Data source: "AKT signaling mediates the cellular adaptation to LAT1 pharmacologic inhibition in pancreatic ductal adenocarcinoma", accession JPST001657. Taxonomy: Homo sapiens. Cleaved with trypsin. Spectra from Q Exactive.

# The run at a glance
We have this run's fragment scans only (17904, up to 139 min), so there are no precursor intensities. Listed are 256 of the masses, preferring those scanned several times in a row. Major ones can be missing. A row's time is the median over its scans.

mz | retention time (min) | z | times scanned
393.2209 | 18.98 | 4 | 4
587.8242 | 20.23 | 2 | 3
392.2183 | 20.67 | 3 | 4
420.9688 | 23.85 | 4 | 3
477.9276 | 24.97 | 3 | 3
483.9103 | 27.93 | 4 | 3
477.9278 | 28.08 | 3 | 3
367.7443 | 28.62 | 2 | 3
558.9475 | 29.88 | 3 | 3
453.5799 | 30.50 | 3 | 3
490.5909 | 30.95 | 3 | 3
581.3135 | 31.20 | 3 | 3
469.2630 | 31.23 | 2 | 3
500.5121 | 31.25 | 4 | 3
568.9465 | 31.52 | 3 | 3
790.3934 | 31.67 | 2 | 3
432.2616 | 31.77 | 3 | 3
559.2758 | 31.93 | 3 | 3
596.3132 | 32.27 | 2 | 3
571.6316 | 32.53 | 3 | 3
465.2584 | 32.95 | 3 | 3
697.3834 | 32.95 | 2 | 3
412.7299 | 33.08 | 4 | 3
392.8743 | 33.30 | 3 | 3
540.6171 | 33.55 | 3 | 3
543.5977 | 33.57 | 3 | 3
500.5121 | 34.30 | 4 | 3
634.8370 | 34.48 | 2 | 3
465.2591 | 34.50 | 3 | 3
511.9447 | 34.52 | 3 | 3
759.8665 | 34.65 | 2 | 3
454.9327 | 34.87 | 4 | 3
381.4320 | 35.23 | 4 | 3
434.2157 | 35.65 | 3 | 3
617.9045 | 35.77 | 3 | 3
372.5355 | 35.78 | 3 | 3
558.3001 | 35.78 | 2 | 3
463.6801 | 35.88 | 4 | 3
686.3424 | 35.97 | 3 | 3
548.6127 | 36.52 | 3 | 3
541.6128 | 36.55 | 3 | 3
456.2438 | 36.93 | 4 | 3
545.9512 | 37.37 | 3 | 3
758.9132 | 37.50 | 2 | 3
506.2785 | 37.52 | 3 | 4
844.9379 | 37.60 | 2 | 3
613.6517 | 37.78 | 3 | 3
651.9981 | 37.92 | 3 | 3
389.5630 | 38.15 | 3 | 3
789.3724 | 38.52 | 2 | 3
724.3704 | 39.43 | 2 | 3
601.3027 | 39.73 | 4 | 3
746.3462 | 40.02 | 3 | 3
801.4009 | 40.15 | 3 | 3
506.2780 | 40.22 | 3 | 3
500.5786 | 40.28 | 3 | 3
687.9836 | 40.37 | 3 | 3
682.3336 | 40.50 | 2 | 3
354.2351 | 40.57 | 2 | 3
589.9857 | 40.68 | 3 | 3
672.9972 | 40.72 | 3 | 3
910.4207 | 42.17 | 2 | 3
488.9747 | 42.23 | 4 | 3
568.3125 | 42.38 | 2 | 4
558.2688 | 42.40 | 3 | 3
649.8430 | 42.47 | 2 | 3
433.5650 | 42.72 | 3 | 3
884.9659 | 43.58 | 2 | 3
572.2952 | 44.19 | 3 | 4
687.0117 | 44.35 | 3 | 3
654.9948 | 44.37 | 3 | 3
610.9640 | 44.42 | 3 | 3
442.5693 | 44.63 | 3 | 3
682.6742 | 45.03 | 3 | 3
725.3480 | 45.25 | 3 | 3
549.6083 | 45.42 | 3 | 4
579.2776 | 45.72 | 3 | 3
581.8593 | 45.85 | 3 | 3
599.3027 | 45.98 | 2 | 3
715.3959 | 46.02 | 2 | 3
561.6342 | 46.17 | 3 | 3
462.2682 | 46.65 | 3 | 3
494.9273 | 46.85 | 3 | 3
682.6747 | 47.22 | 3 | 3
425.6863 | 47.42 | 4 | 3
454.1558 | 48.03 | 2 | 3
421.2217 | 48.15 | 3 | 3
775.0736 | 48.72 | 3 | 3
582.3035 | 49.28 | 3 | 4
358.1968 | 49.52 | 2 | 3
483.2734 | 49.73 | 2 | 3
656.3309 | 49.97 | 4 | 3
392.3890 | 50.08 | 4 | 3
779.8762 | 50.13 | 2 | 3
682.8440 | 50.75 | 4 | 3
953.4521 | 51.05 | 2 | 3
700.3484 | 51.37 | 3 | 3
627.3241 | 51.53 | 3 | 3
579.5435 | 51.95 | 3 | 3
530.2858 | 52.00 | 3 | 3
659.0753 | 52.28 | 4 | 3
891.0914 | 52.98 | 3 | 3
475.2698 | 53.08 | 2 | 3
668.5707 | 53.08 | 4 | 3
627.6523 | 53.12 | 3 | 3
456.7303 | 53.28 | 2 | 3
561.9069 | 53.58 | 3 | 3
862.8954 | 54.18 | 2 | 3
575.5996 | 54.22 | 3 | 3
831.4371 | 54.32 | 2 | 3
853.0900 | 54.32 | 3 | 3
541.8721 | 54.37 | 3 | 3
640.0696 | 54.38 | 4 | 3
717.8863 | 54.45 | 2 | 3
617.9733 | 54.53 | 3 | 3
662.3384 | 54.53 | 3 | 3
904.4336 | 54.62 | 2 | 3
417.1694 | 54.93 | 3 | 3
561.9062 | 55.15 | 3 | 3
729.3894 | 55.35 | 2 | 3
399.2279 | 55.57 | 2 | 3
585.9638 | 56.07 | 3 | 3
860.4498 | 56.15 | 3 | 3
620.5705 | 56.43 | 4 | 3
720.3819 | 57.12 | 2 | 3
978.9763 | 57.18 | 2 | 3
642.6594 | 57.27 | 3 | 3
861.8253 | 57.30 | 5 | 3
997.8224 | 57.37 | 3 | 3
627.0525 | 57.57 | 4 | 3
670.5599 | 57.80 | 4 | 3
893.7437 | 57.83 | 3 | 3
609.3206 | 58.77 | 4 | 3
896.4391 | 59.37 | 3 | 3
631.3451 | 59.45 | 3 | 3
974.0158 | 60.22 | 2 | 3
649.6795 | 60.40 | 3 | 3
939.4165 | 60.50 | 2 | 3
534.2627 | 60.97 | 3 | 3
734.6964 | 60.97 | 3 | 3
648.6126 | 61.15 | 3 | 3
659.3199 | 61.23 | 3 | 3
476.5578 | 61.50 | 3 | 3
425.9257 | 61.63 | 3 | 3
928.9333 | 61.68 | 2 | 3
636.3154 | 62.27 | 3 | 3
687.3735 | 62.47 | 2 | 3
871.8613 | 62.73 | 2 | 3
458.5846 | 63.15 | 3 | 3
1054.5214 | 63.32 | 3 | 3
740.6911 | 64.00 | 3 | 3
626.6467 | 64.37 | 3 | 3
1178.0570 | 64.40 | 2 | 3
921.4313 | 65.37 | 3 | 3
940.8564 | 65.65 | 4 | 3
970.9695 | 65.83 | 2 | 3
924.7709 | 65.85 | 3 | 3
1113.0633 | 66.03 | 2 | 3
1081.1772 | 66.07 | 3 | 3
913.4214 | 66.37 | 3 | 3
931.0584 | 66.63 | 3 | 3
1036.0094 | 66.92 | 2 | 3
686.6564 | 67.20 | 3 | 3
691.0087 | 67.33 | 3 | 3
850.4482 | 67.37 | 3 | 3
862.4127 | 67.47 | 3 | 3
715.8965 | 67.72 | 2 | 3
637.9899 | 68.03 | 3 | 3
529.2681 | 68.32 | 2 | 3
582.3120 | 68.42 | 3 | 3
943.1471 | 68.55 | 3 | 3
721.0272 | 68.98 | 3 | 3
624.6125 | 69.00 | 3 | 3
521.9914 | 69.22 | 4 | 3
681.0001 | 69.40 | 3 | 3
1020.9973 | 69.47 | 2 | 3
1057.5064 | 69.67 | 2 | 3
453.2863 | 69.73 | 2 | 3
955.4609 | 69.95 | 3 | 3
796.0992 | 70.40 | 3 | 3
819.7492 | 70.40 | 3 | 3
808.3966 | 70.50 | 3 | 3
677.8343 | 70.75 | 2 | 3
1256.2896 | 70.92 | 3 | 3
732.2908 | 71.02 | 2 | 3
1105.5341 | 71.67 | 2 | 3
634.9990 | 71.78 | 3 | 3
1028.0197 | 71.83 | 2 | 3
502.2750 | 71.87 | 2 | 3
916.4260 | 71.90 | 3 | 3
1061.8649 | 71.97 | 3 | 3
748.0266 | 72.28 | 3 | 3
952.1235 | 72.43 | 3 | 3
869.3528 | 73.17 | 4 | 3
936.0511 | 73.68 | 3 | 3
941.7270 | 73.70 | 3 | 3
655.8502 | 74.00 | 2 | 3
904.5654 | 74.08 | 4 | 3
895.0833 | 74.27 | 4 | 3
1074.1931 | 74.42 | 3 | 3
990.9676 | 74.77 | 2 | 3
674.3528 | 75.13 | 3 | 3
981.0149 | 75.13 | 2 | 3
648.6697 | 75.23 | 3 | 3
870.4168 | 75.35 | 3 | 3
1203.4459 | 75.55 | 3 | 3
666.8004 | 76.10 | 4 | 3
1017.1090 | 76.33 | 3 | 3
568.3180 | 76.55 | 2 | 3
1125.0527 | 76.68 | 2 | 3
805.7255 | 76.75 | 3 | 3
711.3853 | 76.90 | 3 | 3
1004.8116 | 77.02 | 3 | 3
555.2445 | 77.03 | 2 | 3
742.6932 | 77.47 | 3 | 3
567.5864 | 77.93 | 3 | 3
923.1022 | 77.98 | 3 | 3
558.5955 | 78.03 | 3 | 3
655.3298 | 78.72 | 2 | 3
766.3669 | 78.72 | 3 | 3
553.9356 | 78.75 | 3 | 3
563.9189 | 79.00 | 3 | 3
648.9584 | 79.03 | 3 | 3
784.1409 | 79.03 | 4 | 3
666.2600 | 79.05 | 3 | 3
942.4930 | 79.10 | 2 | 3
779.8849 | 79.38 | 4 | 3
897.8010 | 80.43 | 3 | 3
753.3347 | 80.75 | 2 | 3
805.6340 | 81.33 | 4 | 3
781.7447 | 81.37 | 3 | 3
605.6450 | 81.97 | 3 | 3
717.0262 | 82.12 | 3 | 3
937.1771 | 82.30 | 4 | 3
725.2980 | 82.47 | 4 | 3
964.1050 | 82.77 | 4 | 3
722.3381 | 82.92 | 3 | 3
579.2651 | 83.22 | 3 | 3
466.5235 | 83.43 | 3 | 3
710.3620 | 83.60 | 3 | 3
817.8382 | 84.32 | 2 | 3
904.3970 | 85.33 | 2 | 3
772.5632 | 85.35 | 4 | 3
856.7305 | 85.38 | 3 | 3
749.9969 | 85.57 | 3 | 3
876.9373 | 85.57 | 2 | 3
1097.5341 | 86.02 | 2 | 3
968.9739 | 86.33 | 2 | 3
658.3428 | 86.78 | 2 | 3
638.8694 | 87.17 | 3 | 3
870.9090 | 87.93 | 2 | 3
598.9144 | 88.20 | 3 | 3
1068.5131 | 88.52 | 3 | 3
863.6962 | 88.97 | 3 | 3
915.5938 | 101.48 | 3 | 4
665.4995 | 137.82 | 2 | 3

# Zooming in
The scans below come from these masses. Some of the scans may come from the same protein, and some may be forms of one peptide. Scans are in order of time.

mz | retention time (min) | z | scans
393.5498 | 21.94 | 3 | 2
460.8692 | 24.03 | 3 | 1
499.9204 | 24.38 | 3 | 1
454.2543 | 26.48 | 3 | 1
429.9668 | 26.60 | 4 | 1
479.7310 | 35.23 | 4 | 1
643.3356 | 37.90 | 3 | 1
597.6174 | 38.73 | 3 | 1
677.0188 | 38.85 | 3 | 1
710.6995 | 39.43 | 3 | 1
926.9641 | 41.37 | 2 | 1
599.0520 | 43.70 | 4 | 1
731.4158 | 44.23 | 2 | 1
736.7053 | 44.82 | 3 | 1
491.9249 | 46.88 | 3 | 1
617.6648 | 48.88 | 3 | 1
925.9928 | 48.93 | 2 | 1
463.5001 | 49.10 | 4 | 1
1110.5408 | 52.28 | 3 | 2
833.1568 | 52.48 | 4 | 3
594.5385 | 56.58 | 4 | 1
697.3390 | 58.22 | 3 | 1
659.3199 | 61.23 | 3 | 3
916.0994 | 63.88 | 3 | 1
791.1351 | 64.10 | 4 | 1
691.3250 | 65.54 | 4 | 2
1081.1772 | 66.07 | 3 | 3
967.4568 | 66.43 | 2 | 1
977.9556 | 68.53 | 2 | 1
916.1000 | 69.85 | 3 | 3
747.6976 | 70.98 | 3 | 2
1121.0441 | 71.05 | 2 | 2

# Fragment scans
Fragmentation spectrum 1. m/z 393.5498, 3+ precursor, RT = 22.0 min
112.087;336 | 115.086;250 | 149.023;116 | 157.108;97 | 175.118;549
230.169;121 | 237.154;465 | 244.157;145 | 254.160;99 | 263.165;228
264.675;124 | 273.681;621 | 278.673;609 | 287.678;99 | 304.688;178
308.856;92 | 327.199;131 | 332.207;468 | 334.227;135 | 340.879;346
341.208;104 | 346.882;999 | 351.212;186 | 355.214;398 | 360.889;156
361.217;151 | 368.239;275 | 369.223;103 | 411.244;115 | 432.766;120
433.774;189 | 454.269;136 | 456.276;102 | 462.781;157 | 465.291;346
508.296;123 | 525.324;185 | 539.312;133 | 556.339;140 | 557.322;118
Best candidate: (+229.16)-SRT(+79.97)PPRR - secure, 99%
Protein: Serine/arginine repetitive matrix protein 2 (SRRM2, Q9UQ35) (or a close relative)
Annotation:
175.12	y_1
525.32	y_4
263.17	y_4++
237.15	b_2++
157.11	y_1-H2O
411.24	y_3-NH3
508.30	y_4-NH3
304.69	y_5-H3PO4++
456.28	b_2-NH3
556.34	b_3-H3PO4
278.67	b_3-H3PO4++
327.20	b_4-H3PO4++
360.89	precursor-H3PO4+++
351.21	int(PPR)
112.09	immonium R-NH3
230.17	cleaved tag

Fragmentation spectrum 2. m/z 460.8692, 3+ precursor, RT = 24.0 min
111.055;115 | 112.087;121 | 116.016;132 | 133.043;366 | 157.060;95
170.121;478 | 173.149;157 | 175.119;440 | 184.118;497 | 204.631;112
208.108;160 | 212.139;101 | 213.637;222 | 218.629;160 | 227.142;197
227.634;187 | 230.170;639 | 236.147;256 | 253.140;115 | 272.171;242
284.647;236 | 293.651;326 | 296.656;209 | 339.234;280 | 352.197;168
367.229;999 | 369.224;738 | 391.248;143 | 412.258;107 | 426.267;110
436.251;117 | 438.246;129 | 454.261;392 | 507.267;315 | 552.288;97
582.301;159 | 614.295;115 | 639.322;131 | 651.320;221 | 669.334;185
Best candidate: (+229.16)-HSC(+57.02)SGSS(+79.97)PPR - probable, 95%
Protein: Serine/arginine repetitive matrix protein 2 (SRRM2, Q9UQ35)
Annotation:
175.12	y_1
272.17	y_2
369.22	y_3
367.23	b_1
184.12	b_1++
454.26	b_2
227.63	b_2++
614.30	b_3
352.20	y_3-NH3
438.25	y_4-H3PO4
582.30	y_6-H3PO4
669.33	y_7-H3PO4
436.25	b_2-H2O
218.63	b_2-H2O++
339.23	a_1
426.27	a_2
112.09	immonium R-NH3
133.04	immonium C(cam)
230.17	cleaved tag

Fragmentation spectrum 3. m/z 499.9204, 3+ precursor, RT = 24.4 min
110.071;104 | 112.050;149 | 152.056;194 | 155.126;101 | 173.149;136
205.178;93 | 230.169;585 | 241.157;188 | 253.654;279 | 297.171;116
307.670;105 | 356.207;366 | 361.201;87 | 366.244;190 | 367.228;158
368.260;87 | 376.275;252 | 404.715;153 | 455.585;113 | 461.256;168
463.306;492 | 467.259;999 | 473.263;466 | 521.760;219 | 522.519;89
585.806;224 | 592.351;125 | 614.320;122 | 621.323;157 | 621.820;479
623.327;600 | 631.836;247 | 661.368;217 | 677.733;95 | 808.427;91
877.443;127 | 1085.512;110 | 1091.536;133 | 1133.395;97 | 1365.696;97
Best candidate: (+229.16)-HRSES(+79.97)ESK(+229.16) - probable, 95%
Protein: Serine/arginine repetitive matrix protein 2 (SRRM2, Q9UQ35)
Annotation:
376.28	y_1
463.31	y_2
592.35	y_3
367.23	b_1
661.37	y_4-H3PO4
877.44	y_6-H3PO4
253.65	b_2-NH3++
297.17	b_3-NH3++
361.20	b_4-H2O++
808.43	b_5-H3PO4
404.72	b_5-H3PO4++
467.26	precursor-H3PO4+++
110.07	immonium H
230.17	cleaved tag

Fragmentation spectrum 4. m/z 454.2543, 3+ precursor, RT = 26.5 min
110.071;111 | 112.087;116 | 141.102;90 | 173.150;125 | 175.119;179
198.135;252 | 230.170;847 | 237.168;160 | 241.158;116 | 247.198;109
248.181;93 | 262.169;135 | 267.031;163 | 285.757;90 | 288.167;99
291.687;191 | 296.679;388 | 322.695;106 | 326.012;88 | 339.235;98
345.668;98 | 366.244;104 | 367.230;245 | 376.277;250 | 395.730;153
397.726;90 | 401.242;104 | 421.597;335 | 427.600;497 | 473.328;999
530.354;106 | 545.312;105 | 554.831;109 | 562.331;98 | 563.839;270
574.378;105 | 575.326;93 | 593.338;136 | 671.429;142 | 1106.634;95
Best candidate: (+229.16)-HRS(+79.97)PTPK(+229.16) - secure, 99%
Protein: Serine/arginine repetitive matrix protein 2 (SRRM2, Q9UQ35)
Annotation:
376.28	y_1
473.33	y_2
237.17	y_2++
574.38	y_3
671.43	y_4
367.23	b_1
262.17	b_2++
345.67	b_3++
296.68	b_3-H3PO4++
395.73	b_5-H3PO4++
339.24	a_1
421.60	precursor-H3PO4+++
110.07	immonium H
112.09	immonium R-NH3
230.17	cleaved tag

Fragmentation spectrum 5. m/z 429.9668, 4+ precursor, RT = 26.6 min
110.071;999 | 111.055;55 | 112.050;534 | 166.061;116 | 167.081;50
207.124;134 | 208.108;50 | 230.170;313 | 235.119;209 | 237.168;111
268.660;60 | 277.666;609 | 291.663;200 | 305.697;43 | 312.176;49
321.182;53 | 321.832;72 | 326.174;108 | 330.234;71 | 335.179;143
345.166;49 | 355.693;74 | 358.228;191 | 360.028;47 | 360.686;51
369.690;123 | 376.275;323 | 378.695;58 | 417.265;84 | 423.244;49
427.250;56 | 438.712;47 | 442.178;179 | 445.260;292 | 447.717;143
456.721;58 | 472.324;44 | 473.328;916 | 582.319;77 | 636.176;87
Best candidate: (+229.16)-QSHSSSS(+79.97)PHPK(+229.16) - uncertain, 60% or (+229.16)-QSHSS(+79.97)SSPHPK(+229.16) - outside chance, 10% or (+229.16)-QSHS(+79.97)SSSPHPK(+229.16) - outside chance, 10% or (+229.16)-QSHSSS(+79.97)SPHPK(+229.16) - outside chance, 10%
Protein: Serine/arginine repetitive matrix protein 2 (SRRM2, Q9UQ35)
Annotation under the best match:
376.28	y_1
473.33	y_2
237.17	y_2++
305.70	y_3++
358.23	b_1
445.26	b_2
582.32	b_3
291.66	b_3++
335.18	b_4++
378.70	b_5++
427.25	b_2-H2O
326.17	b_4-H2O++
369.69	b_5-H2O++
456.72	b_7-H3PO4++
330.23	a_1
417.27	a_2
207.12	int(PH-CO)
235.12	int(PH)
110.07	immonium H
230.17	cleaved tag

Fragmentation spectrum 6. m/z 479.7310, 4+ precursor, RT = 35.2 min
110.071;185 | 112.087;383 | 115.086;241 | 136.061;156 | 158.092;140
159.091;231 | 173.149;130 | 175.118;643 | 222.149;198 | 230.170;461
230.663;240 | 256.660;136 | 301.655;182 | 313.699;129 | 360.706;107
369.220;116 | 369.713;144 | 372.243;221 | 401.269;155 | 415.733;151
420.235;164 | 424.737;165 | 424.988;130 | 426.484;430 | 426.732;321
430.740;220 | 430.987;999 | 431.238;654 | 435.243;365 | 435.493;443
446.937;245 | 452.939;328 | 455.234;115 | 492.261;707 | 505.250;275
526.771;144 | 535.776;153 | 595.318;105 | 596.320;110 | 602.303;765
Best candidate: (+229.16)-GRS(+79.97)RS(+79.97)PQRPGWSR - secure, 99%
Protein: Serine/arginine repetitive matrix protein 2 (SRRM2, Q9UQ35)
Annotation:
175.12	y_1
505.25	y_4
602.30	y_5
301.66	y_5++
492.26	y_8++
222.15	b_2++
158.09	y_1-NH3
526.77	y_9-H3PO4++
256.66	b_3-H3PO4++
455.23	precursor-H3PO4++++
112.09	immonium R-NH3
159.09	immonium W
230.17	cleaved tag

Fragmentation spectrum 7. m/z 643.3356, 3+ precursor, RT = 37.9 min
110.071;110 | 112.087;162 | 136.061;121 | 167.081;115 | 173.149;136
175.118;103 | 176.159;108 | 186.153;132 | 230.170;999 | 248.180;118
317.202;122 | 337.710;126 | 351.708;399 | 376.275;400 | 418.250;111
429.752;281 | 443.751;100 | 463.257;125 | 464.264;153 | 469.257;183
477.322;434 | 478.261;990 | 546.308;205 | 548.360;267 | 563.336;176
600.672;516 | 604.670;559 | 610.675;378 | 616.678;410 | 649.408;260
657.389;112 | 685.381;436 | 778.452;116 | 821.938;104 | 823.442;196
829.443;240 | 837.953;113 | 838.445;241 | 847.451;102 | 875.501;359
Best candidate: (+229.16)-STQRPSS(+79.97)PETATK(+229.16) - probable, 95%
Protein: Serine/arginine repetitive matrix protein 2 (SRRM2, Q9UQ35)
Annotation:
376.28	y_1
477.32	y_2
548.36	y_3
649.41	y_4
778.45	y_5
875.50	y_6
317.20	b_1
418.25	b_2
546.31	b_3
351.71	b_4++
443.75	b_6++
685.38	b_4-NH3
478.26	b_7-H3PO4++
610.68	precursor-H3PO4+++
112.09	immonium R-NH3
230.17	cleaved tag

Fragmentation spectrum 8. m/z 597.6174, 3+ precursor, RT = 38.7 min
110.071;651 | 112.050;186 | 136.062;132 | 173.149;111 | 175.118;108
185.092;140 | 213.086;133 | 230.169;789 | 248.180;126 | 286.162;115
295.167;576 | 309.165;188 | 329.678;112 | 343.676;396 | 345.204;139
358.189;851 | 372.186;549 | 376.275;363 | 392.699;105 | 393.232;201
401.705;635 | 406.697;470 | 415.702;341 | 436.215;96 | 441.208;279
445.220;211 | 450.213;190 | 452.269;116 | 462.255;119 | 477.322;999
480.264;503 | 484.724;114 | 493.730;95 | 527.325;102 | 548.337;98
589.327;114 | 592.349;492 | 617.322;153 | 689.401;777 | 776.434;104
Best candidate: (+229.16)-YSHS(+79.97)GSSSPDTK(+229.16) - secure, 99%
Protein: Serine/arginine repetitive matrix protein 2 (SRRM2, Q9UQ35)
Annotation:
376.28	y_1
477.32	y_2
592.35	y_3
689.40	y_4
345.20	y_4++
776.43	y_5
393.23	b_1
480.26	b_2
617.32	b_3
309.17	b_3++
462.26	b_2-H2O
343.68	b_4-H3PO4++
372.19	b_5-H3PO4++
415.70	b_6-H3PO4++
452.27	a_2
589.33	a_3
185.09	int(SP)
213.09	int(PD)
110.07	immonium H
230.17	cleaved tag

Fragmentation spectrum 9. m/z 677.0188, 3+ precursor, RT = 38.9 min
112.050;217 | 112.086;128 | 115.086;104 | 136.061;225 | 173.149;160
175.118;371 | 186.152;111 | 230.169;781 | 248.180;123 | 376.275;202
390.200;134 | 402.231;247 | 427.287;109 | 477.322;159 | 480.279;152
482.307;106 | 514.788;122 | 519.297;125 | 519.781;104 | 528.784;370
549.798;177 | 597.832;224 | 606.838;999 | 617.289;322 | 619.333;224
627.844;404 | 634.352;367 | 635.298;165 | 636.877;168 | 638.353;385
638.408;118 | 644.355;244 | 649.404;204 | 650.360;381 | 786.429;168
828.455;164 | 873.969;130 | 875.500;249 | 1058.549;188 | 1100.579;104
Relative to scan 7, the neutral mass is about 101.05 Da heavier. Shared peaks include scan 7's y_1, y_2, y_4 and y_6. Shifted by that mass, divided by the ion's charge: that scan's b_2 to 519.30 (b_3 here), b_4++ to 402.23 (b_5++ here).
Best candidate: (+229.16)-TSTQRPSS(+79.97)PETATK(+229.16) - favoured, 75% or (+229.16)-TSTQRPS(+79.97)SPETATK(+229.16) - outside chance, 10%
Protein: Serine/arginine repetitive matrix protein 2 (SRRM2, Q9UQ35)
Annotation under the best match:
376.28	y_1
477.32	y_2
649.40	y_4
875.50	y_6
519.30	b_3
402.23	b_5++
786.43	b_5-NH3
528.78	b_8-H3PO4++
617.29	b_9-H2O++
644.36	precursor-H3PO4+++
112.09	immonium R-NH3
230.17	cleaved tag

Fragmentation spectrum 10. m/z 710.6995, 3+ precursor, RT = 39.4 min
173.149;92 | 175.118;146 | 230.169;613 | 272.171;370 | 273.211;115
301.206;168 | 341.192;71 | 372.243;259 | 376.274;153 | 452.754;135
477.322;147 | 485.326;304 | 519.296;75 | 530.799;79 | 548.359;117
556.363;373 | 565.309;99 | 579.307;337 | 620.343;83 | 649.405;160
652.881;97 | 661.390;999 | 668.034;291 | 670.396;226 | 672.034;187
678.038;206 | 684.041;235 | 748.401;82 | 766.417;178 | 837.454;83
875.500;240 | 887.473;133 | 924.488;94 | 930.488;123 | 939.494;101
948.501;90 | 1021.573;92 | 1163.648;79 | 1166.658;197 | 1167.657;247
Against scan 7, this peptide measures about 202.09 Da heavier. The peaks in common include that scan's y_1, y_2, y_3, y_4 and y_6. Shifted by that mass, divided by the ion's charge: scan 7's b_1 to 519.30 (b_3 here), b_2 to 620.34 (b_4 here), b_3 to 748.40 (b_5 here), b_4++ to 452.75 (b_6++ here).
Best candidate: (+229.16)-TTSTQRPSS(+79.97)PETATK(+229.16) - probable, 85% or (+229.16)-TTSTQRPS(+79.97)SPETATK(+229.16) - outside chance, 15%
Protein: Serine/arginine repetitive matrix protein 2 (SRRM2, Q9UQ35)
Annotation under the best match:
376.27	y_1
477.32	y_2
548.36	y_3
649.41	y_4
875.50	y_6
519.30	b_3
620.34	b_4
748.40	b_5
452.75	b_6++
887.47	b_6-NH3
579.31	b_9-H3PO4++
678.04	precursor-H3PO4+++
341.19	int(RPS)
230.17	cleaved tag

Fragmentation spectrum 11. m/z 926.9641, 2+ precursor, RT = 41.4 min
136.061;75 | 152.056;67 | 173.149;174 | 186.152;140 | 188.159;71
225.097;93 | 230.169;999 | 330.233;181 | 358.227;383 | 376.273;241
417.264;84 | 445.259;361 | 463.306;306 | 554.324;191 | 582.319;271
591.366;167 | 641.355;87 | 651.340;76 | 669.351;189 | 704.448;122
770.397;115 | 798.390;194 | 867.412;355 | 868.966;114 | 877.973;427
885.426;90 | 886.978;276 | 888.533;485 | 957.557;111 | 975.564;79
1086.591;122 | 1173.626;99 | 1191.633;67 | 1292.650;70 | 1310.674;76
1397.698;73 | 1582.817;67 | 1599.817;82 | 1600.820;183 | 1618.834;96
Best candidate: (+229.16)-QSHSES(+79.97)PSLQSK(+229.16) - probable, 95% or (+229.16)-QSHSESPS(+79.97)LQSK(+229.16) - outside chance, 5%
Protein: Serine/arginine repetitive matrix protein 2 (SRRM2, Q9UQ35)
Annotation under the best match:
376.27	y_1
463.31	y_2
591.37	y_3
704.45	y_4
888.53	y_6
358.23	b_1
445.26	b_2
582.32	b_3
669.35	b_4
798.39	b_5
957.56	y_7-H3PO4
1086.59	y_8-H3PO4
1173.63	y_9-H3PO4
1310.67	y_10-H3PO4
651.34	b_4-H2O
867.41	b_6-H3PO4
1292.65	b_10-H3PO4
330.23	a_1
417.26	a_2
554.32	a_3
641.36	a_4
770.40	a_5
877.97	precursor-H3PO4++
225.10	int(SH)
230.17	cleaved tag

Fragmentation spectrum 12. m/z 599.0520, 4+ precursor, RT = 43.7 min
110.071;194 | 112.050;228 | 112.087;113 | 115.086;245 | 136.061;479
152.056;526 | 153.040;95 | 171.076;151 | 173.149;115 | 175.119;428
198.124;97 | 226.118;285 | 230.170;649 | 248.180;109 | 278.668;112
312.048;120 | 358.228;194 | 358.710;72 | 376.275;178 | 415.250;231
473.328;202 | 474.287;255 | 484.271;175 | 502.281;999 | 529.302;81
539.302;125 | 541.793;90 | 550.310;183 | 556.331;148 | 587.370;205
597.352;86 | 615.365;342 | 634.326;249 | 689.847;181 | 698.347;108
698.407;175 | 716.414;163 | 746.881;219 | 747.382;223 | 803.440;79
Best candidate: (+229.16)-QGSITSPQANEQSVT(+79.97)PQRR - favoured, 70% or (+229.16)-QGSITSPQANEQS(+79.97)VTPQRR - outside chance, 25%
Protein: Serine/arginine repetitive matrix protein 2 (SRRM2, Q9UQ35)
Annotation under the best match:
175.12	y_1
556.33	y_4
278.67	y_4++
358.23	b_1
415.25	b_2
502.28	b_3
615.37	b_4
716.41	b_5
803.44	b_6
539.30	y_4-NH3
541.79	y_9-H3PO4++
634.33	y_11-H3PO4++
746.88	y_13-H3PO4++
484.27	b_3-H2O
597.35	b_4-H2O
698.41	b_5-H2O
474.29	a_3
587.37	a_4
198.12	int(PQ-CO)
226.12	int(PQ)
112.09	immonium R-NH3
230.17	cleaved tag
747.38	y_13-H3PO4++ iso1

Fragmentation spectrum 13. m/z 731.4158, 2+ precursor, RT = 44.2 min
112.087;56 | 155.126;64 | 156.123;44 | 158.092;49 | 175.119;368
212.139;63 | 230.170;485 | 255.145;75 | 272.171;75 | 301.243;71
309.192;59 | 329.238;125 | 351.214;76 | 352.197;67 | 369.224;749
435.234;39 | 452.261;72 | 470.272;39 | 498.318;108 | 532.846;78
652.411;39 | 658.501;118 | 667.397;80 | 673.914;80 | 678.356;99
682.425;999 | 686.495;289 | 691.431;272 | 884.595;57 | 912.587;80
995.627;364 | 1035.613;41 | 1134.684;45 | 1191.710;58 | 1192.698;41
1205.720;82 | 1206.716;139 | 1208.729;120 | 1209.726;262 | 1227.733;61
Best candidate: (+229.16)-VK(+229.16)PET(+79.97)PPR - secure, 99%
Protein: Serine/arginine repetitive matrix protein 2 (SRRM2, Q9UQ35)
Annotation:
175.12	y_1
272.17	y_2
369.22	y_3
329.24	b_1
686.50	b_2
912.59	b_4
158.09	y_1-NH3
255.15	y_2-NH3
351.21	y_3-H2O
352.20	y_3-NH3
452.26	y_4-H3PO4
678.36	y_6-H3PO4
1035.61	y_7-H3PO4
995.63	b_5-H3PO4
498.32	b_5-H3PO4++
301.24	a_1
658.50	a_2
884.60	a_4
682.43	precursor-H3PO4++
112.09	immonium R-NH3
230.17	cleaved tag

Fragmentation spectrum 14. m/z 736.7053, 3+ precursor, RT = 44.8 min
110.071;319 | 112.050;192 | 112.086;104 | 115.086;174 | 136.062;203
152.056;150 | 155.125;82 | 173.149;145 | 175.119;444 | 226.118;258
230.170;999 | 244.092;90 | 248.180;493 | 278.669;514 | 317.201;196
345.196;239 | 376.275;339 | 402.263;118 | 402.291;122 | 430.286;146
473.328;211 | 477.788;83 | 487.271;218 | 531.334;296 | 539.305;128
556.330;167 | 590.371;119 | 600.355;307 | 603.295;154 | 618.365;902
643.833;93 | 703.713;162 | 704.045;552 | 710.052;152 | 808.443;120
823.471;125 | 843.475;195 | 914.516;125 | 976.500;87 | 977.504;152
Best candidate: (+229.16)-SITSPQANEQSVT(+79.97)PQRR - probable, 85% or (+229.16)-SITSPQANEQS(+79.97)VTPQRR - outside chance, 10%
Protein: Serine/arginine repetitive matrix protein 2 (SRRM2, Q9UQ35)
Annotation under the best match:
175.12	y_1
556.33	y_4
278.67	y_4++
317.20	b_1
430.29	b_2
531.33	b_3
618.37	b_4
843.48	b_6
914.52	b_7
539.31	y_4-NH3
600.36	b_4-H2O
402.29	a_2
590.37	a_4
704.05	precursor-H3PO4+++
226.12	int(PQ)
244.09	int(NE)
112.09	immonium R-NH3
230.17	cleaved tag

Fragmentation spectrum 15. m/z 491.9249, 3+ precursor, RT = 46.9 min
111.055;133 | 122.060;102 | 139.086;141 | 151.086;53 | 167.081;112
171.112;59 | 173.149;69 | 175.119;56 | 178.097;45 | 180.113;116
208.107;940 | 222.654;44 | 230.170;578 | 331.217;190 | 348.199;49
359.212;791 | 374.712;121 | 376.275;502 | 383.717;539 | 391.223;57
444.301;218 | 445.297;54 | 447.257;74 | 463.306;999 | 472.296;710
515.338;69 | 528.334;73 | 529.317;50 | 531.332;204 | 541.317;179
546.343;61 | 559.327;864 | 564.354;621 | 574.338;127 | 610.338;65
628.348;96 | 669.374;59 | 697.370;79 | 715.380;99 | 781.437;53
Best candidate: (+229.16)-EISSS(+79.97)PTSK(+229.16) - probable, 85% or (+229.16)-EISS(+79.97)SPTSK(+229.16) - outside chance, 15%
Protein: Serine/arginine repetitive matrix protein 2 (SRRM2, Q9UQ35)
Annotation under the best match:
376.28	y_1
463.31	y_2
564.35	y_3
359.21	b_1
472.30	b_2
559.33	b_3
445.30	y_2-H2O
546.34	y_3-H2O
541.32	b_3-H2O
628.35	b_4-H2O
715.38	b_5-H3PO4
331.22	a_1
444.30	a_2
531.33	a_3
230.17	cleaved tag

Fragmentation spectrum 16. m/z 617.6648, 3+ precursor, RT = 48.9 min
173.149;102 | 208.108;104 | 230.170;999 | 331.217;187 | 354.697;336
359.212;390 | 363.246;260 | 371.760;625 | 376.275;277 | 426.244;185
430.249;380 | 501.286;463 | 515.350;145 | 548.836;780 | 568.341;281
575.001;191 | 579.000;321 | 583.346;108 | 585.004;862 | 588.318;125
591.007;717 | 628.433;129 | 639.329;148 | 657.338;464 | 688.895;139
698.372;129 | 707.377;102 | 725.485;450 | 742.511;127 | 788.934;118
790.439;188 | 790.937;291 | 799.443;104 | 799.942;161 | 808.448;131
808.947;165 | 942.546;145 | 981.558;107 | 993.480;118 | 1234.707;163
Best candidate: (+229.16)-EAASS(+79.97)PAGEPLRK(+229.16) - secure, 99%
Protein: NAD-dependent protein deacetylase sirtuin-1 (SIRT1, Q96EB6)
Annotation:
376.28	y_1
742.51	y_4
371.76	y_4++
548.84	y_8++
359.21	b_1
430.25	b_2
501.29	b_3
588.32	b_4
515.35	y_2-NH3
628.43	y_3-NH3
725.49	y_4-NH3
363.25	y_4-NH3++
583.35	y_9-H3PO4++
657.34	b_5-H3PO4
331.22	a_1
585.00	precursor-H3PO4+++
230.17	cleaved tag

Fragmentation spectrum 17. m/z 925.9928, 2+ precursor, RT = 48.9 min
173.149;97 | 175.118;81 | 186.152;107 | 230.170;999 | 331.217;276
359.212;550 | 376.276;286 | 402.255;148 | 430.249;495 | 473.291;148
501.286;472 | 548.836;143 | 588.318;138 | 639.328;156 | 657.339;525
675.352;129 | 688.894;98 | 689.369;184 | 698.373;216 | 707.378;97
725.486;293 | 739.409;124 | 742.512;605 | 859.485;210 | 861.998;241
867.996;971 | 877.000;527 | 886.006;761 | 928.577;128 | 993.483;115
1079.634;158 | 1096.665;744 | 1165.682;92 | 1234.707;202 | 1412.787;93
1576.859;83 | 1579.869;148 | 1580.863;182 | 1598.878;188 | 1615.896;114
Same neutral mass as scan 16, in a different charge state and at about the same time. Recurring here: that scan's b_1, b_2, b_3, b_4, y_1, y_4 and y_8++.
Best candidate: (+229.16)-EAASS(+79.97)PAGEPLRK(+229.16) - secure, 99%
Protein: NAD-dependent protein deacetylase sirtuin-1 (SIRT1, Q96EB6)
Annotation:
376.28	y_1
742.51	y_4
928.58	y_6
1096.67	y_8
548.84	y_8++
359.21	b_1
430.25	b_2
501.29	b_3
588.32	b_4
725.49	y_4-NH3
1079.63	y_8-NH3
1165.68	y_9-H3PO4
657.34	b_5-H3PO4
689.37	b_12-H3PO4++
331.22	a_1
402.26	a_2
473.29	a_3
877.00	precursor-H3PO4++
230.17	cleaved tag

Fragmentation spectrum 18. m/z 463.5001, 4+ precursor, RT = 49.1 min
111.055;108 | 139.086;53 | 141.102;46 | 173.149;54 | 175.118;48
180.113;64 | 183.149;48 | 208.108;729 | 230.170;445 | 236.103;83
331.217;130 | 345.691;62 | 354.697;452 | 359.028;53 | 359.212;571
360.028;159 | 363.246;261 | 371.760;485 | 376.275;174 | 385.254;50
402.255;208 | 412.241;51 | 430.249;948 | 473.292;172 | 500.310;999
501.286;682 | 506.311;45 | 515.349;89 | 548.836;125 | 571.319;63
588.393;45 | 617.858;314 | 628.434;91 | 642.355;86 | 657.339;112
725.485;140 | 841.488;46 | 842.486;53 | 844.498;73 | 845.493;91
The same neutral mass as scan 17, in a different charge state and at about the same time. Shared peaks include that scan's b_1, b_2, b_3, y_1 and y_8++.
Best candidate: (+229.16)-EAASS(+79.97)PAGEPLRK(+229.16) - probable, 85% or (+229.16)-EAAS(+79.97)SPAGEPLRK(+229.16) - outside chance, 15%
Protein: NAD-dependent protein deacetylase sirtuin-1 (SIRT1, Q96EB6)
Annotation under the best match:
376.28	y_1
371.76	y_4++
500.31	y_7++
548.84	y_8++
359.21	b_1
430.25	b_2
501.29	b_3
515.35	y_2-NH3
628.43	y_3-NH3
725.49	y_4-NH3
363.25	y_4-NH3++
412.24	b_2-H2O
657.34	b_5-H3PO4
331.22	a_1
402.26	a_2
473.29	a_3
230.17	cleaved tag

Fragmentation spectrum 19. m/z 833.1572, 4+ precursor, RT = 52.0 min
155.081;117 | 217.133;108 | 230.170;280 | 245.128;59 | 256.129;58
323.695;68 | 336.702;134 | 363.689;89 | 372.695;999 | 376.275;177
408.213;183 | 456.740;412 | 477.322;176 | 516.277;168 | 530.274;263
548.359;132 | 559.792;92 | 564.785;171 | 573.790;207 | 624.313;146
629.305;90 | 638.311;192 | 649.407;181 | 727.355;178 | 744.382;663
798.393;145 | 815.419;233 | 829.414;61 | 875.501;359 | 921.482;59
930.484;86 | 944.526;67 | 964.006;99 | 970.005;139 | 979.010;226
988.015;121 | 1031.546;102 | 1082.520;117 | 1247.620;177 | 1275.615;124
Relative to scan 10, the neutral mass is about 1199.52 Da heavier. Shared peaks include that scan's y_1, y_2, y_3, y_4 and y_6.
Best candidate: (+229.16)-RGEGDAPFSEPGTTSTQRPSS(+79.97)PETATK(+229.16) - favoured, 80% or (+229.16)-RGEGDAPFSEPGTTSTQRPS(+79.97)SPETATK(+229.16) - outside chance, 5%
Protein: Serine/arginine repetitive matrix protein 2 (SRRM2, Q9UQ35)
Annotation under the best match:
376.28	y_1
477.32	y_2
548.36	y_3
649.41	y_4
875.50	y_6
744.38	b_5
372.70	b_5++
815.42	b_6
408.21	b_6++
456.74	b_7++
530.27	b_8++
573.79	b_9++
1275.62	b_10
638.31	b_10++
944.53	y_7-H3PO4
1031.55	y_8-H3PO4
516.28	y_8-H3PO4++
930.48	y_16-H3PO4++
979.01	y_17-H3PO4++
727.36	b_5-NH3
363.69	b_5-H2O++
798.39	b_6-NH3
564.79	b_9-H2O++
629.31	b_10-H2O++
1247.62	a_10
155.08	int(PG)
217.13	int(PF-CO)
245.13	int(PF)
256.13	int(PGT)
230.17	cleaved tag

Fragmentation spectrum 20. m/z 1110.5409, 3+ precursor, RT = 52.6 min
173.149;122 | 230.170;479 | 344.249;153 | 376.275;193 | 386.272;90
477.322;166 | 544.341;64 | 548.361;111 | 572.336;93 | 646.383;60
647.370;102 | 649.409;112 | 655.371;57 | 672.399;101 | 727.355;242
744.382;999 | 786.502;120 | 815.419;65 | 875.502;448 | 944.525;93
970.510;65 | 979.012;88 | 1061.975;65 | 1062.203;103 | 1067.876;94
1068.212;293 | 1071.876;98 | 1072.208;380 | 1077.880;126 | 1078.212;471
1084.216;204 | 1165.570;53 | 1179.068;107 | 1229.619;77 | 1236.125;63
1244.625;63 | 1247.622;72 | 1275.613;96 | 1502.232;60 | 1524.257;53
Against scan 10, this peptide measures about 1199.52 Da heavier. Recurring here: that scan's y_1, y_2, y_3, y_4 and y_6.
Best candidate: (+229.16)-RGEGDAPFSEPGTTSTQRPSS(+79.97)PETATK(+229.16) - favoured, 75%
Protein: Serine/arginine repetitive matrix protein 2 (SRRM2, Q9UQ35), if the peptide is right
Annotation:
376.28	y_1
477.32	y_2
548.36	y_3
649.41	y_4
875.50	y_6
386.27	b_1
572.34	b_3
744.38	b_5
815.42	b_6
1275.61	b_10
944.53	y_7-H3PO4
979.01	y_17-H3PO4++
1244.63	y_22-H3PO4++
727.36	b_5-NH3
1179.07	b_21-H3PO4++
544.34	a_3
1247.62	a_10
1077.88	precursor-H3PO4+++
230.17	cleaved tag
1078.21	precursor-H3PO4+++ iso1

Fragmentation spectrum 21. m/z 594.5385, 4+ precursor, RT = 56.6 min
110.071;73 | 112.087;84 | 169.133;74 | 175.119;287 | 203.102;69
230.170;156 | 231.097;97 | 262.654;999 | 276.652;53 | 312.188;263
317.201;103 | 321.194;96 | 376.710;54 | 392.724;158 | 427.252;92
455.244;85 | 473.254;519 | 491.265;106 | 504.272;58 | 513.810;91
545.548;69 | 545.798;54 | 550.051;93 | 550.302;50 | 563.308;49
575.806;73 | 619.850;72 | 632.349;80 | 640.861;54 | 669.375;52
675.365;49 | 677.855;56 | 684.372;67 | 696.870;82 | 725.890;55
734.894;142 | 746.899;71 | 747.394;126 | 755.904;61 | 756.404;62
Best candidate: (+229.16)-SSS(+79.97)PVTELASRS(+79.97)PIRQDR - uncertain, 60% or (+229.16)-SS(+79.97)SPVTELASRS(+79.97)PIRQDR - outside chance, 15% or (+229.16)-SSS(+79.97)PVTELAS(+79.97)RSPIRQDR - outside chance, 10%
Protein: Serine/arginine repetitive matrix protein 2 (SRRM2, Q9UQ35), if the peptide is right
Annotation under the best match:
175.12	y_1
392.72	y_6++
317.20	b_1
640.86	y_11-H3PO4++
755.90	y_13-H3PO4++
473.25	b_3-H3PO4
669.38	b_5-H3PO4
112.09	immonium R-NH3
230.17	cleaved tag
756.40	y_13-H3PO4++ iso1

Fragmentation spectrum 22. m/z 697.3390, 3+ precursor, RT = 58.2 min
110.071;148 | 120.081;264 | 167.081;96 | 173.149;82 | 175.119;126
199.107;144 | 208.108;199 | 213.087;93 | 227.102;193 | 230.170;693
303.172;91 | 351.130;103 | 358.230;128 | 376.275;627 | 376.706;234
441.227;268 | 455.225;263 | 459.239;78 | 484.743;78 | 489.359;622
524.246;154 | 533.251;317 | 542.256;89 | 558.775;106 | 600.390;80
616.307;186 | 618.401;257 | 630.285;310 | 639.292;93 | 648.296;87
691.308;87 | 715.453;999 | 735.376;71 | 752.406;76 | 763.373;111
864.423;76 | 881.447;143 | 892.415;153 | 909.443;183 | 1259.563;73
Best candidate: (+229.16)-RSC(+57.02)FESS(+79.97)PDPELK(+229.16) - probable, 85% or (+229.16)-RSC(+57.02)FES(+79.97)SPDPELK(+229.16) - outside chance, 15%
Protein: Serine/arginine repetitive matrix protein 2 (SRRM2, Q9UQ35)
Annotation under the best match:
376.28	y_1
489.36	y_2
618.40	y_3
715.45	y_4
358.23	y_4++
909.44	b_5
455.23	b_5++
600.39	y_3-H2O
616.31	b_3-NH3
763.37	b_4-NH3
892.42	b_5-NH3
533.25	b_7-H3PO4++
639.29	b_9-H3PO4++
881.45	a_5
199.11	int(PE-CO)
213.09	int(PD)
227.10	int(PE)
120.08	immonium F
230.17	cleaved tag

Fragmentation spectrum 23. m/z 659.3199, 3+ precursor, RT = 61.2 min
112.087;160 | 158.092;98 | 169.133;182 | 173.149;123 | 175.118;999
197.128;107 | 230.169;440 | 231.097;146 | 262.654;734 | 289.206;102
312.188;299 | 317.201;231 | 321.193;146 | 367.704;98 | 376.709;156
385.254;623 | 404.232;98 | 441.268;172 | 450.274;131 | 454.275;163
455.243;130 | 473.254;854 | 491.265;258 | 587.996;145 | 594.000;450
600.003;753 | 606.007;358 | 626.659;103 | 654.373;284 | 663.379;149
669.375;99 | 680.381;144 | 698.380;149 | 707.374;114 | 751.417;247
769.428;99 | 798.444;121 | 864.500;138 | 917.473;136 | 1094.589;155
Best candidate: (+229.16)-SSS(+79.97)PVTELASRS(+79.97)PIR - favoured, 70% or (+229.16)-SSS(+79.97)PVT(+79.97)ELASRSPIR - outside chance, 20%
Protein: Serine/arginine repetitive matrix protein 2 (SRRM2, Q9UQ35)
Annotation under the best match:
175.12	y_1
385.25	y_3
317.20	b_1
404.23	b_2
158.09	y_1-NH3
454.28	y_4-H3PO4
441.27	y_8-H3PO4++
654.37	y_12-H3PO4++
473.25	b_3-H3PO4
669.38	b_5-H3PO4
289.21	a_1
626.66	precursor-H3PO4+++
112.09	immonium R-NH3
230.17	cleaved tag

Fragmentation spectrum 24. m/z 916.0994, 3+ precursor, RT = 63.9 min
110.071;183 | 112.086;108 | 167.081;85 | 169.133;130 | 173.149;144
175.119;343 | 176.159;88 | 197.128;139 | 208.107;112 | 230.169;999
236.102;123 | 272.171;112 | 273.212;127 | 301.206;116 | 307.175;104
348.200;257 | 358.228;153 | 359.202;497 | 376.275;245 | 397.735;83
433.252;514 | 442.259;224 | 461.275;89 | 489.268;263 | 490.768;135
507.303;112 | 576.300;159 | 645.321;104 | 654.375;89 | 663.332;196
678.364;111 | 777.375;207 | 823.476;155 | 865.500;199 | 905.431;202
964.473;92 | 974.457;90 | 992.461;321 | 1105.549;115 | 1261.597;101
Best candidate: (+229.16)-AGMSSNQSISS(+79.97)PVLDAVPRT(+79.97)PSR - favoured, 70% or (+229.16)-AGMSSNQSIS(+79.97)SPVLDAVPRT(+79.97)PSR - outside chance, 25%
Protein: Serine/arginine repetitive matrix protein 2 (SRRM2, Q9UQ35)
Annotation under the best match:
175.12	y_1
359.20	y_3
301.21	b_1
358.23	b_2
489.27	b_3
576.30	b_4
663.33	b_5
777.38	b_6
905.43	b_7
992.46	b_8
1105.55	b_9
348.20	y_6-H3PO4++
397.74	y_7-H3PO4++
865.50	y_8-H3PO4
433.25	y_8-H3PO4++
490.77	y_9-H3PO4++
645.32	b_5-H2O
974.46	b_8-H2O
1261.60	b_11-H3PO4
273.21	a_1
461.28	a_3
964.47	a_8
169.13	int(PV-CO)
197.13	int(PV)
112.09	immonium R-NH3
230.17	cleaved tag

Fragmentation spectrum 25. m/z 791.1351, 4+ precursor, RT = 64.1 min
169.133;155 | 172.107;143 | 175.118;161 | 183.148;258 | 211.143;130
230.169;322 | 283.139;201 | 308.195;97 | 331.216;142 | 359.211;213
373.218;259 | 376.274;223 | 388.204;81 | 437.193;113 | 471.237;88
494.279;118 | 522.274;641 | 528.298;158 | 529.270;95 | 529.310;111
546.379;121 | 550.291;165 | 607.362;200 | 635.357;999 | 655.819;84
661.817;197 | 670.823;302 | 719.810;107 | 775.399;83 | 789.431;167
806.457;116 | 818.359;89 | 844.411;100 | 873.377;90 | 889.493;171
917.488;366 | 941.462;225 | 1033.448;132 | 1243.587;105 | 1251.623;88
Best candidate: (+229.16)-HGGS(+79.97)PQPLATTPLSQEPVNPPSEASPTR - probable, 90%
Protein: Serine/arginine repetitive matrix protein 2 (SRRM2, Q9UQ35)
Annotation:
175.12	y_1
373.22	y_3
844.41	y_8
941.46	y_9
471.24	y_9++
1251.62	y_12
873.38	b_6
437.19	b_6++
550.29	b_4-H3PO4
775.40	b_6-H3PO4
388.20	b_6-H3PO4++
230.17	cleaved tag

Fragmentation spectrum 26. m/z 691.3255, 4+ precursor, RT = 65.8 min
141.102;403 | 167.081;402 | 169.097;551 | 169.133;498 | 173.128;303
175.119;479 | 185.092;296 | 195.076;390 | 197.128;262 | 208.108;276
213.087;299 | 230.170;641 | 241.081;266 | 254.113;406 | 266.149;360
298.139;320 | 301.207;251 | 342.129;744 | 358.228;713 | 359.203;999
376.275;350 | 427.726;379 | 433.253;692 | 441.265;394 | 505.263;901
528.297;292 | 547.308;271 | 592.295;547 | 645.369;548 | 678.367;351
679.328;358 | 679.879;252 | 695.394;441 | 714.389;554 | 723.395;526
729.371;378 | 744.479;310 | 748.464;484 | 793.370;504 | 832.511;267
Best candidate: (+229.16)-AGM(+15.99)SSNQSISS(+79.97)PVLDAVPRT(+79.97)PSR - uncertain, 45% or (+229.16)-AGM(+15.99)SSNQS(+79.97)ISSPVLDAVPRT(+79.97)PSR - outside chance, 35% or (+229.16)-AGM(+15.99)SSNQSIS(+79.97)SPVLDAVPRT(+79.97)PSR - outside chance, 10%
Protein: Serine/arginine repetitive matrix protein 2 (SRRM2, Q9UQ35)
Annotation under the best match:
175.12	y_1
359.20	y_3
301.21	b_1
358.23	b_2
505.26	b_3
592.30	b_4
679.33	b_5
793.37	b_6
695.39	y_6-H3PO4
433.25	y_8-H3PO4++
547.31	y_10-H3PO4++
645.37	y_12-H3PO4++
441.27	b_3-CH4SO
528.30	b_4-CH4SO
729.37	b_6-CH4SO
230.17	cleaved tag

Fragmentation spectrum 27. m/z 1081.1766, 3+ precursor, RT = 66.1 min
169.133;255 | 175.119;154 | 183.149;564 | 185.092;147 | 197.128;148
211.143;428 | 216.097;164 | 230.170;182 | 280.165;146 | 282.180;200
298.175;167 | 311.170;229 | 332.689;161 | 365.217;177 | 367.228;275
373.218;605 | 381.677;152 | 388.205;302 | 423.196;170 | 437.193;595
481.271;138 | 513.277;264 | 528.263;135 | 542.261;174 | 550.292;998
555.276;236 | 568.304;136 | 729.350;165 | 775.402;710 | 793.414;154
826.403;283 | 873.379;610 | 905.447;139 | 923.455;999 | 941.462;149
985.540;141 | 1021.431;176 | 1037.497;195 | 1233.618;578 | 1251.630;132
Relative to scan 25, the neutral mass is about 80.00 Da heavier. Recurring here: scan 25's b_6, b_6++, y_1 and y_3.
Best candidate: (+229.16)-HGGS(+79.97)PQPLATTPLSQEPVNPPSEAS(+79.97)PTR - secure, 98%
Protein: Serine/arginine repetitive matrix protein 2 (SRRM2, Q9UQ35)
Annotation:
175.12	y_1
373.22	y_3
1021.43	y_9
367.23	b_1
481.27	b_3
873.38	b_6
437.19	b_6++
542.26	b_8++
513.28	y_5-H3PO4
729.35	y_7-H3PO4
826.40	y_8-H3PO4
923.46	y_9-H3PO4
1037.50	y_10-H3PO4
1233.62	y_12-H3PO4
550.29	b_4-H3PO4
775.40	b_6-H3PO4
388.21	b_6-H3PO4++
985.54	b_8-H3PO4
169.13	int(PV-CO)
183.15	int(PL-CO)
185.09	int(PS)
197.13	int(PV)
211.14	int(PL)
216.10	int(SQ)
280.17	int(PLS-H2O)
282.18	int(PLA)
298.18	int(PLS)
311.17	int(PVN)
555.28	int(PLSQE)
230.17	cleaved tag

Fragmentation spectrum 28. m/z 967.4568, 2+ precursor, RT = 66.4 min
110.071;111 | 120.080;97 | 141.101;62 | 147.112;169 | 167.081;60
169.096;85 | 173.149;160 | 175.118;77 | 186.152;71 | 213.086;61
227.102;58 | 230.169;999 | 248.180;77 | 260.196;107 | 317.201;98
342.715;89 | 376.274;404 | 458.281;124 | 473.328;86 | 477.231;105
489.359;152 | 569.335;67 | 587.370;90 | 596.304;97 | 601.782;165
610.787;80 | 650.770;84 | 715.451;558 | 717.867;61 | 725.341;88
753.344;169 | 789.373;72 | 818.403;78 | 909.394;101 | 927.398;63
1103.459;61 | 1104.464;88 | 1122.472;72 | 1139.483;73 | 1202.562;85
Compared with scan 22, this peptide measures about 156.10 Da lighter. The peaks in common include that scan's y_1, y_2 and y_4. Moved by the same mass: that scan's b_5 to 753.34 (b_4 here).
Best candidate: (+229.16)-SC(+57.02)FESS(+79.97)PDPELK(+229.16) - favoured, 65% or (+229.16)-SC(+57.02)FES(+79.97)SPDPELK(+229.16) - outside chance, 35%
Protein: Serine/arginine repetitive matrix protein 2 (SRRM2, Q9UQ35)
Annotation under the best match:
376.27	y_1
489.36	y_2
715.45	y_4
317.20	b_1
477.23	b_2
753.34	b_4
909.39	b_6-H3PO4
596.30	a_3
725.34	a_4
120.08	immonium F
230.17	cleaved tag

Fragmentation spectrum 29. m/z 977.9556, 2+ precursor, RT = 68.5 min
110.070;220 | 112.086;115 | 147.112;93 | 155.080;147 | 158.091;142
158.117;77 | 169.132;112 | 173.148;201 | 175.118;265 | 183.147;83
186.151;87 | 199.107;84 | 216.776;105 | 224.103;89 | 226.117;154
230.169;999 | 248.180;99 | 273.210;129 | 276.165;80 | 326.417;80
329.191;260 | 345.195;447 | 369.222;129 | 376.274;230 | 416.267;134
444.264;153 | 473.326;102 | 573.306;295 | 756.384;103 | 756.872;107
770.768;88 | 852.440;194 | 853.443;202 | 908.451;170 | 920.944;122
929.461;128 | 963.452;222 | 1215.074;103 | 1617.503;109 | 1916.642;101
Best candidate: (+229.16)-DVEFQDGWPRS(+79.97)PGR - probable, 90%
Protein: Signal-induced proliferation-associated 1-like protein 3 (SIPA1L3, O60292)
Annotation:
175.12	y_1
329.19	y_3
345.20	b_1
444.26	b_2
573.31	b_3
963.45	b_6
158.09	y_1-NH3
756.87	y_13-H3PO4++
416.27	a_2
112.09	immonium R-NH3
230.17	cleaved tag

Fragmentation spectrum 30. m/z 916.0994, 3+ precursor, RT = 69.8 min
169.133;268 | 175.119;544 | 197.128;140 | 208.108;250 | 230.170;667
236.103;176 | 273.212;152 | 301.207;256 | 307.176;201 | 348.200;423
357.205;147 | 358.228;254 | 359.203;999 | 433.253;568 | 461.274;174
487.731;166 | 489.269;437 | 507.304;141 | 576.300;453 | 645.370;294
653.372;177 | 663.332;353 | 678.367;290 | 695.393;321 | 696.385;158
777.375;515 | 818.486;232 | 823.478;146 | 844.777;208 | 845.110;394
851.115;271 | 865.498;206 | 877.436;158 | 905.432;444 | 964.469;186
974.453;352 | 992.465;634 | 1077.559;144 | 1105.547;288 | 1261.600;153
Best candidate: (+229.16)-AGMSSNQSISS(+79.97)PVLDAVPRT(+79.97)PSR - favoured, 80% or (+229.16)-AGMSSNQSIS(+79.97)SPVLDAVPRT(+79.97)PSR - outside chance, 15%
Protein: Serine/arginine repetitive matrix protein 2 (SRRM2, Q9UQ35)
Annotation under the best match:
175.12	y_1
359.20	y_3
301.21	b_1
358.23	b_2
489.27	b_3
576.30	b_4
663.33	b_5
777.38	b_6
905.43	b_7
992.47	b_8
1105.55	b_9
695.39	y_6-H3PO4
348.20	y_6-H3PO4++
865.50	y_8-H3PO4
433.25	y_8-H3PO4++
645.37	y_12-H3PO4++
974.45	b_8-H2O
1261.60	b_11-H3PO4
273.21	a_1
461.27	a_3
877.44	a_7
964.47	a_8
1077.56	a_9
169.13	int(PV-CO)
197.13	int(PV)
230.17	cleaved tag

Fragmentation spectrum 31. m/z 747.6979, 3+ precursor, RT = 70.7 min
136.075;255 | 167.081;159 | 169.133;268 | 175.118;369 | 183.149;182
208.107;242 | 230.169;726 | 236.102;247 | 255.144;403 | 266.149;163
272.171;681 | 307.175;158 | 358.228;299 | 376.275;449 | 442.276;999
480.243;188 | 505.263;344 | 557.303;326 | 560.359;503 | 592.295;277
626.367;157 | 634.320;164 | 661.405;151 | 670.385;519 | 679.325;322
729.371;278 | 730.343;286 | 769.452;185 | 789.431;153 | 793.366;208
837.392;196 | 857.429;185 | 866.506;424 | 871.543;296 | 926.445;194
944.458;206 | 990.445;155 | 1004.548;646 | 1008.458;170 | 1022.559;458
Best candidate: (+229.16)-AGM(+15.99)SSNQSISS(+79.97)PVLDAVPR - probable, 85% or (+229.16)-AGM(+15.99)SSNQSIS(+79.97)SPVLDAVPR - outside chance, 10%
Protein: Serine/arginine repetitive matrix protein 2 (SRRM2, Q9UQ35)
Annotation under the best match:
175.12	y_1
272.17	y_2
442.28	y_4
557.30	y_5
670.39	y_6
769.45	y_7
866.51	y_8
358.23	b_2
505.26	b_3
592.30	b_4
679.33	b_5
793.37	b_6
1008.46	b_8
255.14	y_2-NH3
1022.56	y_10-H3PO4
729.37	b_6-CH4SO
857.43	b_7-CH4SO
944.46	b_8-CH4SO
990.45	b_8-H2O
230.17	cleaved tag

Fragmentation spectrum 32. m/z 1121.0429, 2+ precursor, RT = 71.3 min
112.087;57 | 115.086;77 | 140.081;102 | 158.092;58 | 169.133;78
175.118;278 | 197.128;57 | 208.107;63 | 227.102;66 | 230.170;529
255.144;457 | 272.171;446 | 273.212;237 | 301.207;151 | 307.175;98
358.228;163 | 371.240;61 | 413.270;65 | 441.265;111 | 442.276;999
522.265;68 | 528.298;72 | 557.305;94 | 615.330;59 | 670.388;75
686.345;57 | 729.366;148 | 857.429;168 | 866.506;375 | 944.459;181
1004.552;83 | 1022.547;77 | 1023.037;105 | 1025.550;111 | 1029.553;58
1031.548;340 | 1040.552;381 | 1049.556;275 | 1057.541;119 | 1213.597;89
Best candidate: (+229.16)-AGM(+15.99)SSNQSISS(+79.97)PVLDAVPR - uncertain, 45% or (+229.16)-AGM(+15.99)S(+79.97)SNQSISSPVLDAVPR - outside chance, 25% or (+229.16)-AGM(+15.99)SS(+79.97)NQSISSPVLDAVPR - outside chance, 15% or (+229.16)-AGM(+15.99)SSNQSIS(+79.97)SPVLDAVPR - outside chance, 10%
Protein: Serine/arginine repetitive matrix protein 2 (SRRM2, Q9UQ35)
Annotation under the best match:
175.12	y_1
272.17	y_2
371.24	y_3
442.28	y_4
557.31	y_5
670.39	y_6
866.51	y_8
301.21	b_1
358.23	b_2
158.09	y_1-NH3
255.14	y_2-NH3
441.27	b_3-CH4SO
528.30	b_4-CH4SO
615.33	b_5-CH4SO
729.37	b_6-CH4SO
857.43	b_7-CH4SO
944.46	b_8-CH4SO
1057.54	b_9-CH4SO
273.21	a_1
169.13	int(PV-CO)
197.13	int(PV)
112.09	immonium R-NH3
230.17	cleaved tag

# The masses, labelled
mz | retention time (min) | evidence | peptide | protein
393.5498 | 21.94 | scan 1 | (+229.16)-SRT(+79.97)PPRR | SRRM2 (or a close relative)
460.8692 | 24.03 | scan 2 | (+229.16)-HSC(+57.02)SGSS(+79.97)PPR | SRRM2
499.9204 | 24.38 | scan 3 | (+229.16)-HRSES(+79.97)ESK(+229.16) | SRRM2
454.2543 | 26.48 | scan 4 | (+229.16)-HRS(+79.97)PTPK(+229.16) | SRRM2
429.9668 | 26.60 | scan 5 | (+229.16)-QSHSSSS(+79.97)PHPK(+229.16) (site uncertain) | SRRM2
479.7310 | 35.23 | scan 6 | (+229.16)-GRS(+79.97)RS(+79.97)PQRPGWSR | SRRM2
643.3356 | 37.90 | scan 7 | (+229.16)-STQRPSS(+79.97)PETATK(+229.16) | SRRM2
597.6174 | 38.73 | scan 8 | (+229.16)-YSHS(+79.97)GSSSPDTK(+229.16) | SRRM2
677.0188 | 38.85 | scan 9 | (+229.16)-TSTQRPSS(+79.97)PETATK(+229.16) (site uncertain) | SRRM2
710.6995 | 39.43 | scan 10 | (+229.16)-TTSTQRPSS(+79.97)PETATK(+229.16) (site uncertain) | SRRM2
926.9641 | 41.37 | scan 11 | (+229.16)-QSHSES(+79.97)PSLQSK(+229.16) (site uncertain) | SRRM2
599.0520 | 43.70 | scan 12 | (+229.16)-QGSITSPQANEQSVT(+79.97)PQRR (site uncertain) | SRRM2
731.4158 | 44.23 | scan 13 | (+229.16)-VK(+229.16)PET(+79.97)PPR | SRRM2
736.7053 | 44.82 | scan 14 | (+229.16)-SITSPQANEQSVT(+79.97)PQRR (site uncertain) | SRRM2
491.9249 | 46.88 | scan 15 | (+229.16)-EISSS(+79.97)PTSK(+229.16) (site uncertain) | SRRM2
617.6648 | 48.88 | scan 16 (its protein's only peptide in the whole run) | (+229.16)-EAASS(+79.97)PAGEPLRK(+229.16) | SIRT1 (rests on one peptide)
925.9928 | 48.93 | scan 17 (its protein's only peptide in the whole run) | (+229.16)-EAASS(+79.97)PAGEPLRK(+229.16) | SIRT1 (rests on one peptide)
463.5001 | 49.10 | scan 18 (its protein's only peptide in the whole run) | (+229.16)-EAASS(+79.97)PAGEPLRK(+229.16) (site uncertain) | SIRT1 (rests on one peptide)
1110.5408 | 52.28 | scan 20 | (+229.16)-RGEGDAPFSEPGTTSTQRPSS(+79.97)PETATK(+229.16) (uncertain) | SRRM2, if the peptide is right
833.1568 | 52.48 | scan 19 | (+229.16)-RGEGDAPFSEPGTTSTQRPSS(+79.97)PETATK(+229.16) (site uncertain) | SRRM2
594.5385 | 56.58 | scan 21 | (+229.16)-SSS(+79.97)PVTELASRS(+79.97)PIRQDR (uncertain) | SRRM2, if the peptide is right
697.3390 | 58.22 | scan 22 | (+229.16)-RSC(+57.02)FESS(+79.97)PDPELK(+229.16) (site uncertain) | SRRM2
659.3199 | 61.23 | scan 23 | (+229.16)-SSS(+79.97)PVTELASRS(+79.97)PIR (site uncertain) | SRRM2
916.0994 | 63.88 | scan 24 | (+229.16)-AGMSSNQSISS(+79.97)PVLDAVPRT(+79.97)PSR (site uncertain) | SRRM2
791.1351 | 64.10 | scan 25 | (+229.16)-HGGS(+79.97)PQPLATTPLSQEPVNPPSEASPTR | SRRM2
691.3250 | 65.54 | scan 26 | (+229.16)-AGM(+15.99)SSNQSISS(+79.97)PVLDAVPRT(+79.97)PSR (site uncertain) | SRRM2
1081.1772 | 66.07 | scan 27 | (+229.16)-HGGS(+79.97)PQPLATTPLSQEPVNPPSEAS(+79.97)PTR | SRRM2
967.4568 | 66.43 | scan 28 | (+229.16)-SC(+57.02)FESS(+79.97)PDPELK(+229.16) (site uncertain) | SRRM2
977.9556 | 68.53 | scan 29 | (+229.16)-DVEFQDGWPRS(+79.97)PGR | SIPA1L3
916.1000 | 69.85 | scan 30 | (+229.16)-AGMSSNQSISS(+79.97)PVLDAVPRT(+79.97)PSR (site uncertain) | SRRM2
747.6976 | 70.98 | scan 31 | (+229.16)-AGM(+15.99)SSNQSISS(+79.97)PVLDAVPR (site uncertain) | SRRM2
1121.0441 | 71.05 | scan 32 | (+229.16)-AGM(+15.99)SSNQSISS(+79.97)PVLDAVPR (site uncertain) | SRRM2

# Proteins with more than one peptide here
- Scans 1, 2, 3, 4, 5, 6, 7, 8, 9, 10, 11, 12, 13, 14, 15, 19, 22, 23, 24, 25, 26, 27, 28, 30, 31 and 32: 22 peptides of Serine/arginine repetitive matrix protein 2 (SRRM2, Q9UQ35). These scans cover residues 218-225, 229-235, 303-329, 374-401, 452-460, 532-544, 808-814, 833-843, 852-882, 889-898, 967-986, 1078-1089, 1101-1115 and 1394-1416 of its 2752 residues. 1 of the peptides could also come from a close relative. Scans 20 and 21 may belong here too.